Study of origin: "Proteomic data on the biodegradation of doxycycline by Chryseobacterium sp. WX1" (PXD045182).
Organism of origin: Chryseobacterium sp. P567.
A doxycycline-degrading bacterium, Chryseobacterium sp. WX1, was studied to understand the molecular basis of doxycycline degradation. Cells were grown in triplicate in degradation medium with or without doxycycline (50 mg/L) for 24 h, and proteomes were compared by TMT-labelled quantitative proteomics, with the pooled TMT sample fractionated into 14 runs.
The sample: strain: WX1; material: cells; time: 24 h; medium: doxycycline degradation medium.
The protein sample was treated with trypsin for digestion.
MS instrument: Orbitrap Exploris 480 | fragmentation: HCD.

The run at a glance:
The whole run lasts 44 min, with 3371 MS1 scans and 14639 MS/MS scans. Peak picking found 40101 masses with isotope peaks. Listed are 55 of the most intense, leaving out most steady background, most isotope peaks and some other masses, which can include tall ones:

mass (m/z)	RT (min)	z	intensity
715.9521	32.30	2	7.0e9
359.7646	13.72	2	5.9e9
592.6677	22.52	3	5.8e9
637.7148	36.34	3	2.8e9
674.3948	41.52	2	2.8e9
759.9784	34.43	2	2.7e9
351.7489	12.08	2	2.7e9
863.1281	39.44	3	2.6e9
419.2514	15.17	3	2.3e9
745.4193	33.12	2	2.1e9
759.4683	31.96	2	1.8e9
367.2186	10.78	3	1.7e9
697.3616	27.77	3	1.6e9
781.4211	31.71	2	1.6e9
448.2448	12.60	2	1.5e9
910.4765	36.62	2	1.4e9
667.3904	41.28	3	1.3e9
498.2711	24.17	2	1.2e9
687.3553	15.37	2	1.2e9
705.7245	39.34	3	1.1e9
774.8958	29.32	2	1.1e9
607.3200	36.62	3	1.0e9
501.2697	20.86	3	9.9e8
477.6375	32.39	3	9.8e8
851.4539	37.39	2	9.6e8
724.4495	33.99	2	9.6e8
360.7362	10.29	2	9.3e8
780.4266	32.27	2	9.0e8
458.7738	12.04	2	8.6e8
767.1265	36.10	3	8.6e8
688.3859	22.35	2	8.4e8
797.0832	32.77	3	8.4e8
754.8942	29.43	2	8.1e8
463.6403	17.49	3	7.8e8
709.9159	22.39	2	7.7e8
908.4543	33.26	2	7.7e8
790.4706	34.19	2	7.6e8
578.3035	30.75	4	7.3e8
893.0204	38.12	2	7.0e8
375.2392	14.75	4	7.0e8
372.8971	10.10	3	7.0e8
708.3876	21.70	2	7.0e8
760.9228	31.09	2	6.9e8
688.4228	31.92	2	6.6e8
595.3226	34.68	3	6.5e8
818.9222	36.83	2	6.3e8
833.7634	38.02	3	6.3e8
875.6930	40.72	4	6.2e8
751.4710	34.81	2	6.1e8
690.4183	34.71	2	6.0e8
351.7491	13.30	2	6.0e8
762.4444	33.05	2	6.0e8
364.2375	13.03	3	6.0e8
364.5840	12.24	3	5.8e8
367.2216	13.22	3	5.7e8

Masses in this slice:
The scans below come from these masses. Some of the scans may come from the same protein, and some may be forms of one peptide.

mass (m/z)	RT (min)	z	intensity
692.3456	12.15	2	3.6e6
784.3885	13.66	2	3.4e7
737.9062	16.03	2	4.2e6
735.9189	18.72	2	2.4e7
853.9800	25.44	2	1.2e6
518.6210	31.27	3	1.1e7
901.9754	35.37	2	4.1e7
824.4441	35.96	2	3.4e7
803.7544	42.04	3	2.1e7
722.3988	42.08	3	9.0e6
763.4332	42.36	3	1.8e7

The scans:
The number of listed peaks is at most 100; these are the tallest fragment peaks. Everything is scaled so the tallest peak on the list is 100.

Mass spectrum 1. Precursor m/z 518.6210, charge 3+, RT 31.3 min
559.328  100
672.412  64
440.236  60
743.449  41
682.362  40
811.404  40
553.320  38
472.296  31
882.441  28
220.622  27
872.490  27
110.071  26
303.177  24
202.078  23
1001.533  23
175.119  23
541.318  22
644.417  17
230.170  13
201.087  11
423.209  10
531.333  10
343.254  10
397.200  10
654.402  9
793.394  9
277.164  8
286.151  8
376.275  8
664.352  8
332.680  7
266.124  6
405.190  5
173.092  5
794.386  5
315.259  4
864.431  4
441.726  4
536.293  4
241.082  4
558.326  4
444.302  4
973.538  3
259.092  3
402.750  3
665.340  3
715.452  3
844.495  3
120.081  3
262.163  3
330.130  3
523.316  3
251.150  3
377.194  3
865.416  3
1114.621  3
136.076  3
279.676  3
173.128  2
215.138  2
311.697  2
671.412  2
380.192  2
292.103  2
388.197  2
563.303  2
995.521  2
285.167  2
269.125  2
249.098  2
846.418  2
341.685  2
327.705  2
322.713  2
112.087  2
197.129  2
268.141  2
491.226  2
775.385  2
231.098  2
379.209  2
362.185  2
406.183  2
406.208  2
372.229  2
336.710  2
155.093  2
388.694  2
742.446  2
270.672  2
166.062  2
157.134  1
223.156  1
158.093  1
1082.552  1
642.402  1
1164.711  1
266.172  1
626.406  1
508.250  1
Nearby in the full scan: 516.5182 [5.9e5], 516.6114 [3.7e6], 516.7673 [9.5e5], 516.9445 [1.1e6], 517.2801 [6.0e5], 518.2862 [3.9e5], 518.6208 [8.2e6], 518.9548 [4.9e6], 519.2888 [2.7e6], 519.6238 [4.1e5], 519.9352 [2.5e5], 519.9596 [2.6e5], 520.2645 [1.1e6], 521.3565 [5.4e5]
Top candidate: (tmt)-LESLAEEIHQR, firm, 99%
Ions assigned:
  175.119 y1
  303.177 y2
  440.236 y3
  220.622 y3++
  553.320 y4
  277.164 y4++
  682.362 y5
  341.685 y5++
  811.404 y6
  406.208 y6++
  882.441 y7
  441.726 y7++
  995.521 y8
  1082.552 y9
  343.254 b1
  472.296 b2
  559.328 b3
  672.412 b4
  743.449 b5
  872.490 b6
  1001.533 b7
  1114.621 b8
  158.093 y1-NH3
  285.167 y2-H2O
  286.151 y2-NH3
  423.209 y3-NH3
  536.293 y4-NH3
  664.352 y5-H2O
  665.340 y5-NH3
  332.680 y5-H2O++
  793.394 y6-H2O
  794.386 y6-NH3
  397.200 y6-H2O++
  864.431 y7-H2O
  865.416 y7-NH3
  541.318 b3-H2O
  654.402 b4-H2O
  315.259 a1
  444.302 a2
  531.333 a3
  644.417 a4
  715.452 a5
  844.495 a6
  973.538 a7
  173.092 int. AE-CO
  201.087 int. AE
  223.156 int. IH-CO
  231.098 int. EE-CO
  241.082 int. EE-H2O
  251.150 int. IH
  259.092 int. EE
  266.124 int. HQ
  330.130 int. AEE
  362.185 int. EIH-H2O
  379.209 int. IHQ
  380.192 int. EIH
  508.250 int. EIHQ
  110.071 immonium H
  112.087 immonium R-NH3
  230.170 tag ion

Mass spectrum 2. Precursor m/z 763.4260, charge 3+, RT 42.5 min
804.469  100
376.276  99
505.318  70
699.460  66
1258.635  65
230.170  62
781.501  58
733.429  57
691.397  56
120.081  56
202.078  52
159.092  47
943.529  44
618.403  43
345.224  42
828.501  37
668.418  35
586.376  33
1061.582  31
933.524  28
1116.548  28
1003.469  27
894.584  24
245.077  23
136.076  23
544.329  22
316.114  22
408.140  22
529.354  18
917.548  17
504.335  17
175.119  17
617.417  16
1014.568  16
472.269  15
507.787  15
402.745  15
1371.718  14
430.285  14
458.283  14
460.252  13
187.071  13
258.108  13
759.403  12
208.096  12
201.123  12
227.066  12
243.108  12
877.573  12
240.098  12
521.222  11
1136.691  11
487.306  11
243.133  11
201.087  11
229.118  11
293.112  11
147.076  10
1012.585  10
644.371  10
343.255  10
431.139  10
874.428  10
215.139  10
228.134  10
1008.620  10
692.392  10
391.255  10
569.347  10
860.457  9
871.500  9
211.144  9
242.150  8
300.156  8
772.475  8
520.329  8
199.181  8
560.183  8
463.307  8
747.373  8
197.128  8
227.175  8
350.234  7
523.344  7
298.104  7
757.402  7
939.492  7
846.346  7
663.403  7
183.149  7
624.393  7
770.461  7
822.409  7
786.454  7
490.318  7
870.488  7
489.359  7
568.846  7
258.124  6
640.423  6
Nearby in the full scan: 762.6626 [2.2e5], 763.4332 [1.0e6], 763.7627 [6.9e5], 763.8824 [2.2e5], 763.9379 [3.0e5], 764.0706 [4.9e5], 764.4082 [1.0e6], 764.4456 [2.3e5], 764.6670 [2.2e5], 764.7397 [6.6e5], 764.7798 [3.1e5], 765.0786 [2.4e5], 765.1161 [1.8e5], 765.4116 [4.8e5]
Top candidate: (tmt)-LSVGIEDAEDLIADLEK(tmt), firm, 99%
Ions assigned:
  376.276 y1
  505.318 y2
  618.403 y3
  733.429 y4
  804.469 y5
  917.548 y6
  343.255 b1
  430.285 b2
  529.354 b3
  586.376 b4
  699.460 b5
  828.501 b6
  943.529 b7
  1014.568 b8
  1258.635 b10
  1371.718 b11
  487.306 y2-H2O
  786.454 y5-H2O
  298.104 int. EDA-H2O
  300.156 int. GIE
  316.114 int. EDA
  431.139 int. DAED
  230.170 tag ion

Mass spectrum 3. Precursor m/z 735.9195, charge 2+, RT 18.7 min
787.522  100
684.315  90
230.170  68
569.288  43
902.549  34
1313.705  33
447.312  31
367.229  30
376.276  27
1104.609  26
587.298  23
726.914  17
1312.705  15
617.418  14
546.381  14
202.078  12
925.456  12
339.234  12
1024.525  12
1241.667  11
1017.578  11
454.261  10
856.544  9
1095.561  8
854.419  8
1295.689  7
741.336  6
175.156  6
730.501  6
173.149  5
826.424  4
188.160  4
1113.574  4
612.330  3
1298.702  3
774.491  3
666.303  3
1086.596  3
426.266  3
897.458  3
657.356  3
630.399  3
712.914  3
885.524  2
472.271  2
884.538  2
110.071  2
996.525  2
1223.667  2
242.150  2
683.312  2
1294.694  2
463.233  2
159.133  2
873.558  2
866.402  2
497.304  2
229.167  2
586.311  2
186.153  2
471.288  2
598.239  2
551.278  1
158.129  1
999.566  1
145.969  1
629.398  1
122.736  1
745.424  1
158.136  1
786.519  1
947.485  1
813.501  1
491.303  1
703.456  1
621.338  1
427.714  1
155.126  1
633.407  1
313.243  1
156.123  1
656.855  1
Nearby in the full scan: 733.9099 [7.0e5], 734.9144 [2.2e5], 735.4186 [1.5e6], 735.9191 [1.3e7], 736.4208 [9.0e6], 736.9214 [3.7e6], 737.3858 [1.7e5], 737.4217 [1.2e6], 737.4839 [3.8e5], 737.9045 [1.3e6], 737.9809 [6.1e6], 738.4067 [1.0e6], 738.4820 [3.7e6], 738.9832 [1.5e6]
Top candidate: (tmt)-HSDN(deam)GLAVAK(tmt), firm, 99%
Ions assigned:
  376.276 y1
  447.312 y2
  546.381 y3
  617.418 y4
  730.501 y5
  787.522 y6
  902.549 y7
  1017.578 y8
  1104.609 y9
  367.229 b1
  454.261 b2
  569.288 b3
  684.315 b4
  741.336 b5
  854.419 b6
  427.714 b6++
  925.456 b7
  463.233 b7++
  1024.525 b8
  1095.561 b9
  885.524 y7-NH3
  999.566 y8-H2O
  1086.596 y9-H2O
  551.278 b3-H2O
  666.303 b4-H2O
  339.234 a1
  426.266 a2
  826.424 a6
  897.458 a7
  996.525 a8
  726.914 prec-H2O++
  242.150 int. GLA
  110.071 immonium H
  230.170 tag ion

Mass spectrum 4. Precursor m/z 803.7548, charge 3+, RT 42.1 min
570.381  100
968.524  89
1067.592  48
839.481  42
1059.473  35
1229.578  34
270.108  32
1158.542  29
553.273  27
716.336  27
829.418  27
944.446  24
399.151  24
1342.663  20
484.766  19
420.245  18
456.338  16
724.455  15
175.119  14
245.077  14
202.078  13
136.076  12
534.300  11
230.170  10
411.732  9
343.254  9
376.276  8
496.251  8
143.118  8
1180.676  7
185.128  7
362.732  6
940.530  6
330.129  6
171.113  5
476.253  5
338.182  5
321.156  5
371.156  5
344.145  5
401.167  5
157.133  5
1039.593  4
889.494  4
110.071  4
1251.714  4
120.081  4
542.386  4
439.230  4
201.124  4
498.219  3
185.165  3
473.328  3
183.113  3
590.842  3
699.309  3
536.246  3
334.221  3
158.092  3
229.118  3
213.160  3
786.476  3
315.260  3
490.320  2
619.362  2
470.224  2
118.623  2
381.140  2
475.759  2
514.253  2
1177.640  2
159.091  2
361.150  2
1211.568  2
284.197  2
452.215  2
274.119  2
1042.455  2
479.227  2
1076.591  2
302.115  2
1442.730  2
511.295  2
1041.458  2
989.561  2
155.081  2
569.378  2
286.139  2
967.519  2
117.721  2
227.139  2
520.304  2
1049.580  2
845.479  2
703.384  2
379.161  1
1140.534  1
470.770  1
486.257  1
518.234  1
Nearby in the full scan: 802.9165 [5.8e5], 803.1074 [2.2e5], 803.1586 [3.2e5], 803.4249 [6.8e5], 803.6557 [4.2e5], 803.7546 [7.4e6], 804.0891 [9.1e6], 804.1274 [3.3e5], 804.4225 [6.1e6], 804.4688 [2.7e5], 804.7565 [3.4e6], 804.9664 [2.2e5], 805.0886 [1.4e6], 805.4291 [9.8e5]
Top candidate: (tmt)-LLNPGDEVIAVDDLYGGTYR, firm, 99%
Ions assigned:
  175.119 y1
  338.182 y2
  439.230 y3
  496.251 y4
  553.273 y5
  716.336 y6
  829.418 y7
  944.446 y8
  1059.473 y9
  1158.542 y10
  1229.578 y11
  1342.663 y12
  343.254 b1
  456.338 b2
  570.381 b3
  724.455 b5
  839.481 b6
  968.524 b7
  1067.592 b8
  1180.676 b9
  1251.714 b10
  158.092 y1-NH3
  321.156 y2-NH3
  479.227 y4-NH3
  536.246 y5-NH3
  699.309 y6-NH3
  1041.458 y9-H2O
  1042.455 y9-NH3
  1140.534 y10-H2O
  1211.568 y11-H2O
  1049.580 b8-H2O
  315.260 a1
  542.386 a3
  940.530 a7
  1039.593 a8
  143.118 int. AV-CO
  155.081 int. PG
  157.133 int. IA-CO
  171.113 int. AV
  185.128 int. IA
  185.165 int. VI-CO
  201.124 int. EV-CO
  213.160 int. VI
  229.118 int. EV
  245.077 int. DE
  270.108 int. PGD
  284.197 int. VIA
  286.139 int. AVD
  330.129 int. VDD
  344.145 int. DEV
  379.161 int. YGGT
  399.151 int. PGDE
  401.167 int. GDEV
  498.219 int. PGDEV
  136.076 immonium Y
  230.170 tag ion

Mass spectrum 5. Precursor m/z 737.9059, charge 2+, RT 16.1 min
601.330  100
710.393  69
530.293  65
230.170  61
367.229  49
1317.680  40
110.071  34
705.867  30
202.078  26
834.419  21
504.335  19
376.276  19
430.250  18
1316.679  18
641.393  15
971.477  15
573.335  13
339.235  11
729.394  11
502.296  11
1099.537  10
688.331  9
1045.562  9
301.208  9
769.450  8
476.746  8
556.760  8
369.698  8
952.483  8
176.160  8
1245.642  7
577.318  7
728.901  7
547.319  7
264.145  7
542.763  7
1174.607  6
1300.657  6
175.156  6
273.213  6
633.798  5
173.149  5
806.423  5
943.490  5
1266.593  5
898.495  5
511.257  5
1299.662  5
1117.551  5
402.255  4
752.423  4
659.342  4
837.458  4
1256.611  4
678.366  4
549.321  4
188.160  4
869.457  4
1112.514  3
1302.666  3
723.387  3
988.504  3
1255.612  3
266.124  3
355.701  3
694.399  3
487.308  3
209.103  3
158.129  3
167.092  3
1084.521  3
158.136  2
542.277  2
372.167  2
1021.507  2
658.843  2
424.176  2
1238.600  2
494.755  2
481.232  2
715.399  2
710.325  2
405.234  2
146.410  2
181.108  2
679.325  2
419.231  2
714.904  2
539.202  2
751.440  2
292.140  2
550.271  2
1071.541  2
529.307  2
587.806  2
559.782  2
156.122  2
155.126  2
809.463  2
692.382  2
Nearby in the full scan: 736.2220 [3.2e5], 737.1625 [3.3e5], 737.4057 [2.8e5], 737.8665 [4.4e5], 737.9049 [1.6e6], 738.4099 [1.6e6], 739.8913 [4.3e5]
Top candidate: (tmt)-AEFEQHQK(tmt), firm, 99%
Ions assigned:
  376.276 y1
  504.335 y2
  641.393 y3
  769.450 y4
  898.495 y5
  1045.562 y6
  1174.607 y7
  587.806 y7++
  301.208 b1
  430.250 b2
  577.318 b3
  834.419 b5
  971.477 b6
  1099.537 b7
  550.271 b7++
  487.308 y2-NH3
  751.440 y4-H2O
  752.423 y4-NH3
  273.213 a1
  402.255 a2
  549.321 a3
  806.423 a5
  943.490 a6
  1071.541 a7
  728.901 prec-H2O++
  729.394 prec-NH3++
  110.071 immonium H
  230.170 tag ion

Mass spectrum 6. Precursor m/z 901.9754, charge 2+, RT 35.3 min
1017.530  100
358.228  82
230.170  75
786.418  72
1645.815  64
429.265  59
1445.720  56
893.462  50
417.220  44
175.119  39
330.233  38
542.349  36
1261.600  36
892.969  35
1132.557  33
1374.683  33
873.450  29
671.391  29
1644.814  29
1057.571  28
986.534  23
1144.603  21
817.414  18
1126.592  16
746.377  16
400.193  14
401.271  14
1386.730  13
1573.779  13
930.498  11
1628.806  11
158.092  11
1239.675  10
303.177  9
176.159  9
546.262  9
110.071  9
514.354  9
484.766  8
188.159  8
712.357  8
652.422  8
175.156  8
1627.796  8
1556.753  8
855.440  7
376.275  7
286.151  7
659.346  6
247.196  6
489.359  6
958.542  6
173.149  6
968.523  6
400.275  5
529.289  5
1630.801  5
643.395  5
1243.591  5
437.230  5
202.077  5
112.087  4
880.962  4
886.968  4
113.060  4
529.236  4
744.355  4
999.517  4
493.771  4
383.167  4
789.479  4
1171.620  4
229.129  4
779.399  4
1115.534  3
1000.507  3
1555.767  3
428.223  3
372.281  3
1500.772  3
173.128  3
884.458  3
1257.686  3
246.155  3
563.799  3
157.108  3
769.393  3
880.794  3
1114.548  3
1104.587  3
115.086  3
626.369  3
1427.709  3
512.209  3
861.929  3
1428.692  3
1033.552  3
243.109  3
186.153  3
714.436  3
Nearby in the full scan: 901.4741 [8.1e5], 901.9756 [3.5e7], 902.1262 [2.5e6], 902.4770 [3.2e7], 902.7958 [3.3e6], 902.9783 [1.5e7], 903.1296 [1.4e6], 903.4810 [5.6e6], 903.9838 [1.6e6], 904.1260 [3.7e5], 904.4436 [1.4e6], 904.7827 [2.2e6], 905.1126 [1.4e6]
Top candidate: (tmt)-QALEDSLASIENGAR, firm, 99%
Ions assigned:
  175.119 y1
  246.155 y2
  303.177 y3
  417.220 y4
  546.262 y5
  659.346 y6
  746.377 y7
  817.414 y8
  930.498 y9
  1017.530 y10
  1132.557 y11
  1261.600 y12
  1374.683 y13
  1445.720 y14
  358.228 b1
  429.265 b2
  542.349 b3
  671.391 b4
  786.418 b5
  873.450 b6
  986.534 b7
  1057.571 b8
  1144.603 b9
  1257.686 b10
  1386.730 b11
  1500.772 b12
  157.108 y1-H2O
  158.092 y1-NH3
  229.129 y2-NH3
  286.151 y3-NH3
  400.193 y4-NH3
  529.236 y5-NH3
  999.517 y10-H2O
  1000.507 y10-NH3
  1114.548 y11-H2O
  1115.534 y11-NH3
  1243.591 y12-H2O
  1427.709 y14-H2O
  1428.692 y14-NH3
  769.393 b5-NH3
  855.440 b6-H2O
  968.523 b7-H2O
  1126.592 b9-H2O
  1239.675 b10-H2O
  330.233 a1
  401.271 a2
  514.354 a3
  643.395 a4
  958.542 a7
  892.969 prec-H2O++
  893.462 prec-NH3++
  243.109 int. NGA
  112.087 immonium R-NH3
  230.170 tag ion

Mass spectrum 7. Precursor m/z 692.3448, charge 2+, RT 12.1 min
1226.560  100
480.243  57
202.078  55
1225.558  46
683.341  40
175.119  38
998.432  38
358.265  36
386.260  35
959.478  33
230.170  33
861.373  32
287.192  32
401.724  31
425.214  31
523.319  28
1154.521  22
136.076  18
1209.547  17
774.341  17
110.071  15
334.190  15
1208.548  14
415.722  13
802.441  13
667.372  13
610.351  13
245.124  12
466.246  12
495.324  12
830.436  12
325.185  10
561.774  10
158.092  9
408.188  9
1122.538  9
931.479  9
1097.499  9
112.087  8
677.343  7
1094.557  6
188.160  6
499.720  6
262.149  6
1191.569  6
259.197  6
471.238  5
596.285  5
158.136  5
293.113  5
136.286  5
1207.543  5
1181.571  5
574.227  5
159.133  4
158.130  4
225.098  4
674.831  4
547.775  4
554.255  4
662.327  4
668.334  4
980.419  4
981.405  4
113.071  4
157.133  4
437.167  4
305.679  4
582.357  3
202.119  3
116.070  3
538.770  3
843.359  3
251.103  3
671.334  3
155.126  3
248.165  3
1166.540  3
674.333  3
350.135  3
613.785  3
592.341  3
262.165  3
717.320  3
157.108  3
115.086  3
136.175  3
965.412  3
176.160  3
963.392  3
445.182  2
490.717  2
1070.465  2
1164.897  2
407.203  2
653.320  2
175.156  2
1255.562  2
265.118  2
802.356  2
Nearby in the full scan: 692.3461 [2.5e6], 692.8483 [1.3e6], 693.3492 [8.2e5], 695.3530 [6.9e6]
Top candidate: (tmt)-GVHSGYEYSR, firm, 99%
Ions assigned:
  175.119 y1
  262.149 y2
  425.214 y3
  554.255 y4
  717.320 y5
  774.341 y6
  861.373 y7
  998.432 y8
  499.720 y8++
  1097.499 y9
  287.192 b1
  386.260 b2
  523.319 b3
  610.351 b4
  667.372 b5
  334.190 b5++
  830.436 b6
  415.722 b6++
  959.478 b7
  480.243 b7++
  1122.538 b8
  561.774 b8++
  157.108 y1-H2O
  158.092 y1-NH3
  245.124 y2-NH3
  407.203 y3-H2O
  408.188 y3-NH3
  843.359 y7-H2O
  980.419 y8-H2O
  981.405 y8-NH3
  490.717 y8-H2O++
  592.341 b4-H2O
  325.185 b5-H2O++
  471.238 b7-H2O++
  1191.569 b9-H2O
  596.285 b9-H2O++
  259.197 a1
  358.265 a2
  495.324 a3
  582.357 a4
  802.441 a6
  931.479 a7
  683.341 prec-H2O++
  225.098 int. HS
  251.103 int. YS
  265.118 int. YE-CO
  293.113 int. YE
  350.135 int. GYE
  437.167 int. SGYE
  445.182 int. HSGY
  110.071 immonium H
  112.087 immonium R-NH3
  136.076 immonium Y
  230.170 tag ion

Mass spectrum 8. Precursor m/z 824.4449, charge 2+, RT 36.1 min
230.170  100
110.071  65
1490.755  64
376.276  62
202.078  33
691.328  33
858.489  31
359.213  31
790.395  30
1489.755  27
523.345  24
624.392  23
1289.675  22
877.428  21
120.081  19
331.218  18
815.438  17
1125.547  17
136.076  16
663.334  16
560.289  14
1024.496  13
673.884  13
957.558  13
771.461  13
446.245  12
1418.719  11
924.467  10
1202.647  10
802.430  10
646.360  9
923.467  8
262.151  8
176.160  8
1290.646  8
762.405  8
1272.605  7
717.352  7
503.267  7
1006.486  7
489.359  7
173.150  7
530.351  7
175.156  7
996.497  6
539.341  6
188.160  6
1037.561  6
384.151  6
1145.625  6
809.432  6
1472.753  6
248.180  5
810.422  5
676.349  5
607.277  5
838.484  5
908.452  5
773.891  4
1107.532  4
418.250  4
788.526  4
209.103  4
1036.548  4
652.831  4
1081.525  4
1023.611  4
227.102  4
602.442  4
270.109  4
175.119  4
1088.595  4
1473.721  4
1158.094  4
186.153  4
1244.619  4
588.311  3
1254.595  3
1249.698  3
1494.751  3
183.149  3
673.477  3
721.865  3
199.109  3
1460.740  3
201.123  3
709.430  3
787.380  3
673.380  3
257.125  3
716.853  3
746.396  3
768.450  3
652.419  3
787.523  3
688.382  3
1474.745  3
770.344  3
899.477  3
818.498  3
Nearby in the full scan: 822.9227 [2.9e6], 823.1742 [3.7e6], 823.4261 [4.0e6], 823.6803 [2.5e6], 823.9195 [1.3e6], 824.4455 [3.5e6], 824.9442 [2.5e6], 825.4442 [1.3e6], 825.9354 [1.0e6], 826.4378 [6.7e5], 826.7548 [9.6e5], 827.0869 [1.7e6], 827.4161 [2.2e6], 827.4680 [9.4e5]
Top candidate: (tmt)-ESGGMVSFTFK(tmt), firm, 99%
Ions assigned:
  376.276 y1
  523.345 y2
  624.392 y3
  771.461 y4
  858.489 y5
  957.558 y6
  1088.595 y7
  1145.625 y8
  1202.647 y9
  1289.675 y10
  359.213 b1
  446.245 b2
  503.267 b3
  560.289 b4
  691.328 b5
  790.395 b6
  877.428 b7
  1024.496 b8
  1125.547 b9
  1272.605 b10
  1006.486 b8-H2O
  1107.532 b9-H2O
  1254.595 b10-H2O
  331.218 a1
  418.250 a2
  663.334 a5
  762.405 a6
  996.497 a8
  1244.619 a10
  815.438 prec-H2O++
  120.081 immonium F
  230.170 tag ion

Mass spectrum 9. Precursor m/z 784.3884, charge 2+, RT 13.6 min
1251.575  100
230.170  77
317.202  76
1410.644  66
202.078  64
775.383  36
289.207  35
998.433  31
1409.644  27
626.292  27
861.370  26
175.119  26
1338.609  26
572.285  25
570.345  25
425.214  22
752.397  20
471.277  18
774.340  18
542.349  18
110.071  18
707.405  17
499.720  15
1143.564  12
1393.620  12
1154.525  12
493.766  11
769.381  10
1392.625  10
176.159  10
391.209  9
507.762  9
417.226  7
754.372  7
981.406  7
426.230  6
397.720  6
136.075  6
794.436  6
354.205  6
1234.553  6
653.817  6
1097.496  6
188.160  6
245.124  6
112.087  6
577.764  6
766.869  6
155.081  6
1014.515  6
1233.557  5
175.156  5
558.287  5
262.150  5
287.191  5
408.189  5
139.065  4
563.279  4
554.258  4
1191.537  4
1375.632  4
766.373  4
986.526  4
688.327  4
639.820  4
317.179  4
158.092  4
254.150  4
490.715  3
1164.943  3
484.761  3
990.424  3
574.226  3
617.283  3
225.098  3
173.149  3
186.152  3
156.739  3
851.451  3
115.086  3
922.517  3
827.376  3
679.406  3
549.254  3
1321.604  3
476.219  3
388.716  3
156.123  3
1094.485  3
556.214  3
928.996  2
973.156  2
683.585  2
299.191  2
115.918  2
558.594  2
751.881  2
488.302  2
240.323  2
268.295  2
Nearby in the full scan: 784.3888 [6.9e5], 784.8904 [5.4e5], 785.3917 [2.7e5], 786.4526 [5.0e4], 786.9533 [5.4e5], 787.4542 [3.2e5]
Relative to scan 7, the neutral mass is about 184.09 Da heavier. The peaks in common include that scan's y2, y3, y4, y6, y7, y8, y8++ and y9. Shifted by that mass: scan 7's b1 to 471.277 (b3 here), b2 to 570.345 (b4 here), b3 to 707.405 (b5 here), b4 to 794.436 (b6 here), b5 to 851.451 (b7 here).
Top candidate: (tmt)-SPGVHSGYEYSR, firm, 99%
Ions assigned:
  175.119 y1
  262.150 y2
  425.214 y3
  554.258 y4
  774.340 y6
  861.370 y7
  998.433 y8
  499.720 y8++
  1097.496 y9
  549.254 y9++
  1154.525 y10
  577.764 y10++
  1251.575 y11
  626.292 y11++
  317.202 b1
  471.277 b3
  570.345 b4
  707.405 b5
  794.436 b6
  397.720 b6++
  851.451 b7
  426.230 b7++
  1014.515 b8
  507.762 b8++
  1143.564 b9
  572.285 b9++
  653.817 b10++
  158.092 y1-NH3
  245.124 y2-NH3
  408.189 y3-NH3
  981.406 y8-NH3
  490.715 y8-H2O++
  1233.557 y11-H2O
  1234.553 y11-NH3
  617.283 y11-H2O++
  388.716 b6-H2O++
  417.226 b7-H2O++
  563.279 b9-H2O++
  688.327 b11-H2O++
  289.207 a1
  542.349 a4
  679.406 a5
  986.526 a8
  775.383 prec-H2O++
  155.081 int. PG
  225.098 int. HS
  254.150 int. PGV
  391.209 int. PGVH
  110.071 immonium H
  112.087 immonium R-NH3
  136.075 immonium Y
  230.170 tag ion

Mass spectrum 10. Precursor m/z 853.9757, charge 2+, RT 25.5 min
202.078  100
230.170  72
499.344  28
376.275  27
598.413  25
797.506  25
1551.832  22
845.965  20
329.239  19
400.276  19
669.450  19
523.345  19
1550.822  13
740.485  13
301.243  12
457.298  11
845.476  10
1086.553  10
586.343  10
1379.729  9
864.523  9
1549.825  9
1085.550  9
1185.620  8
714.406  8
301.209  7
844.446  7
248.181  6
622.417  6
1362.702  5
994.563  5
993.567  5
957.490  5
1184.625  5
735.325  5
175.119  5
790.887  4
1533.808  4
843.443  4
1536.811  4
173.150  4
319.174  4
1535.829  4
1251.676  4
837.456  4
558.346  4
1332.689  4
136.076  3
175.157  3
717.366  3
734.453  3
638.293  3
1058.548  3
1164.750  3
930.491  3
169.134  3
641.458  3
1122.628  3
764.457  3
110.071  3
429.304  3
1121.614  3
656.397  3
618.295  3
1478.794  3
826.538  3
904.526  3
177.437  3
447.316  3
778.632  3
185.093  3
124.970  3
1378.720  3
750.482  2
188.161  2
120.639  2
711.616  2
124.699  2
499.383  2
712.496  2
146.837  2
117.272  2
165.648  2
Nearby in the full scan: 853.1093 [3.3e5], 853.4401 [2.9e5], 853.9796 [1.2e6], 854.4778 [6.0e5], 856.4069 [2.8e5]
Top candidate: (tmt)-VQEQENQVFK(tmt), firm, 99%
Ions assigned:
  376.275 y1
  523.345 y2
  622.417 y3
  750.482 y4
  864.523 y5
  993.567 y6
  1121.614 y7
  1378.720 y9
  329.239 b1
  457.298 b2
  586.343 b3
  714.406 b4
  843.443 b5
  957.490 b6
  1085.550 b7
  1184.625 b8
  301.243 a1
  429.304 a2
  558.346 a3
  845.476 prec-NH3++
  230.170 tag ion
  994.563 y6 M+1
  1086.553 b7 M+1

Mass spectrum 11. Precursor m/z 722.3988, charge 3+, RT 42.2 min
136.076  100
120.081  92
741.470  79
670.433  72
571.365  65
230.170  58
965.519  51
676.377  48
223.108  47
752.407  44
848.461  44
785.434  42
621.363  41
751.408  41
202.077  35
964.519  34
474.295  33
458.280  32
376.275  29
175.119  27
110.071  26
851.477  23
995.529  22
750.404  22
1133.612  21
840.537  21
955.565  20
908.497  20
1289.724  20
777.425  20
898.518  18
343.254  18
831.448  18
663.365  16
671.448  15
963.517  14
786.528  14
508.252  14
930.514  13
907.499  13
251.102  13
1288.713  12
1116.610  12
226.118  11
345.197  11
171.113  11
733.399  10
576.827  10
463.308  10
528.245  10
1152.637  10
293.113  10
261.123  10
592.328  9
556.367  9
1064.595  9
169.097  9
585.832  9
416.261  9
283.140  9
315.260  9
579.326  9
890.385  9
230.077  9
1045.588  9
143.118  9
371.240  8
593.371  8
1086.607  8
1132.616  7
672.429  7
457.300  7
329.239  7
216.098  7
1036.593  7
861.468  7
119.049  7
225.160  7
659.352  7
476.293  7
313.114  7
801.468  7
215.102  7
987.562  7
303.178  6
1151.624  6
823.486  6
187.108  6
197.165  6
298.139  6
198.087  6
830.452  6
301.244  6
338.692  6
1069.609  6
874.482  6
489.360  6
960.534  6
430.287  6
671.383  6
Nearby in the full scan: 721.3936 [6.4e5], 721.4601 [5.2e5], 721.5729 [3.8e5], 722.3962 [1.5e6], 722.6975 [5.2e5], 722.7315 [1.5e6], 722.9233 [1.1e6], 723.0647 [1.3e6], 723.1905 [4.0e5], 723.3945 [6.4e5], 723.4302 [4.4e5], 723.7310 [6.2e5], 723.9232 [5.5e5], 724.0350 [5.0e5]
Top candidate: (tmt)-DILVAVDNTFATPYIQR, tentative, 50% / (tmt)-DILVAVDNTFATPYLQR, tentative, 50%
Ions assigned for the first candidate:
  175.119 y1
  303.178 y2
  416.261 y3
  579.326 y4
  676.377 y5
  338.692 y5++
  777.425 y6
  848.461 y7
  995.529 y8
  345.197 b1
  458.280 b2
  571.365 b3
  670.433 b4
  741.470 b5
  840.537 b6
  955.565 b7
  1069.609 b8
  659.352 y5-NH3
  830.452 y7-H2O
  1152.637 b9-H2O
  430.287 a2
  120.081 immonium F
  136.076 immonium Y
  230.170 tag ion

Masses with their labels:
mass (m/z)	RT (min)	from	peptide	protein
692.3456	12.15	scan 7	(tmt)-GVHSGYEYSR	Cystathionine gamma-synthase (A0AAD0YTK4)
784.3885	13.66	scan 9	(tmt)-SPGVHSGYEYSR	Cystathionine gamma-synthase (A0AAD0YTK4)
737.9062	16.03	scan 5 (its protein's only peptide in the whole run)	(tmt)-AEFEQHQK(tmt)	Type VI secretion system transmembrane protein TssO (A0A411DN75) (rests on one peptide)
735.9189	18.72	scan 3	(tmt)-HSDN(deam)GLAVAK(tmt)	Cystathionine gamma-synthase (A0AAD0YTK4)
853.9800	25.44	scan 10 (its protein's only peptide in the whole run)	(tmt)-VQEQENQVFK(tmt)	guaC (rests on one peptide)
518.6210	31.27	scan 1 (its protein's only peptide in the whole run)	(tmt)-LESLAEEIHQR	dinB (rests on one peptide)
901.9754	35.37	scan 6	(tmt)-QALEDSLASIENGAR	Cystathionine gamma-synthase (A0AAD0YTK4)
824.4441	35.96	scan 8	(tmt)-ESGGMVSFTFK(tmt)	Cystathionine gamma-synthase (A0AAD0YTK4)
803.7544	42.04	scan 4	(tmt)-LLNPGDEVIAVDDLYGGTYR	Cystathionine gamma-synthase (A0AAD0YTK4)
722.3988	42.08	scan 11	(tmt)-DILVAVDNTFATPYIQR (I or L uncertain)	Cystathionine gamma-synthase (A0AAD0YTK4)
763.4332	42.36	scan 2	(tmt)-LSVGIEDAEDLIADLEK(tmt)	Cystathionine gamma-synthase (A0AAD0YTK4)

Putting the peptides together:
- Scans 2, 3, 4, 6, 7, 8, 9 and 11: 8 peptides of Cystathionine gamma-synthase (EG352_09805, A0AAD0YTK4, Chryseobacterium indologenes). These scans cover residues 35-46, 53-67, 84-103, 164-180, 252-261, 292-302 and 360-376 of its 379 residues.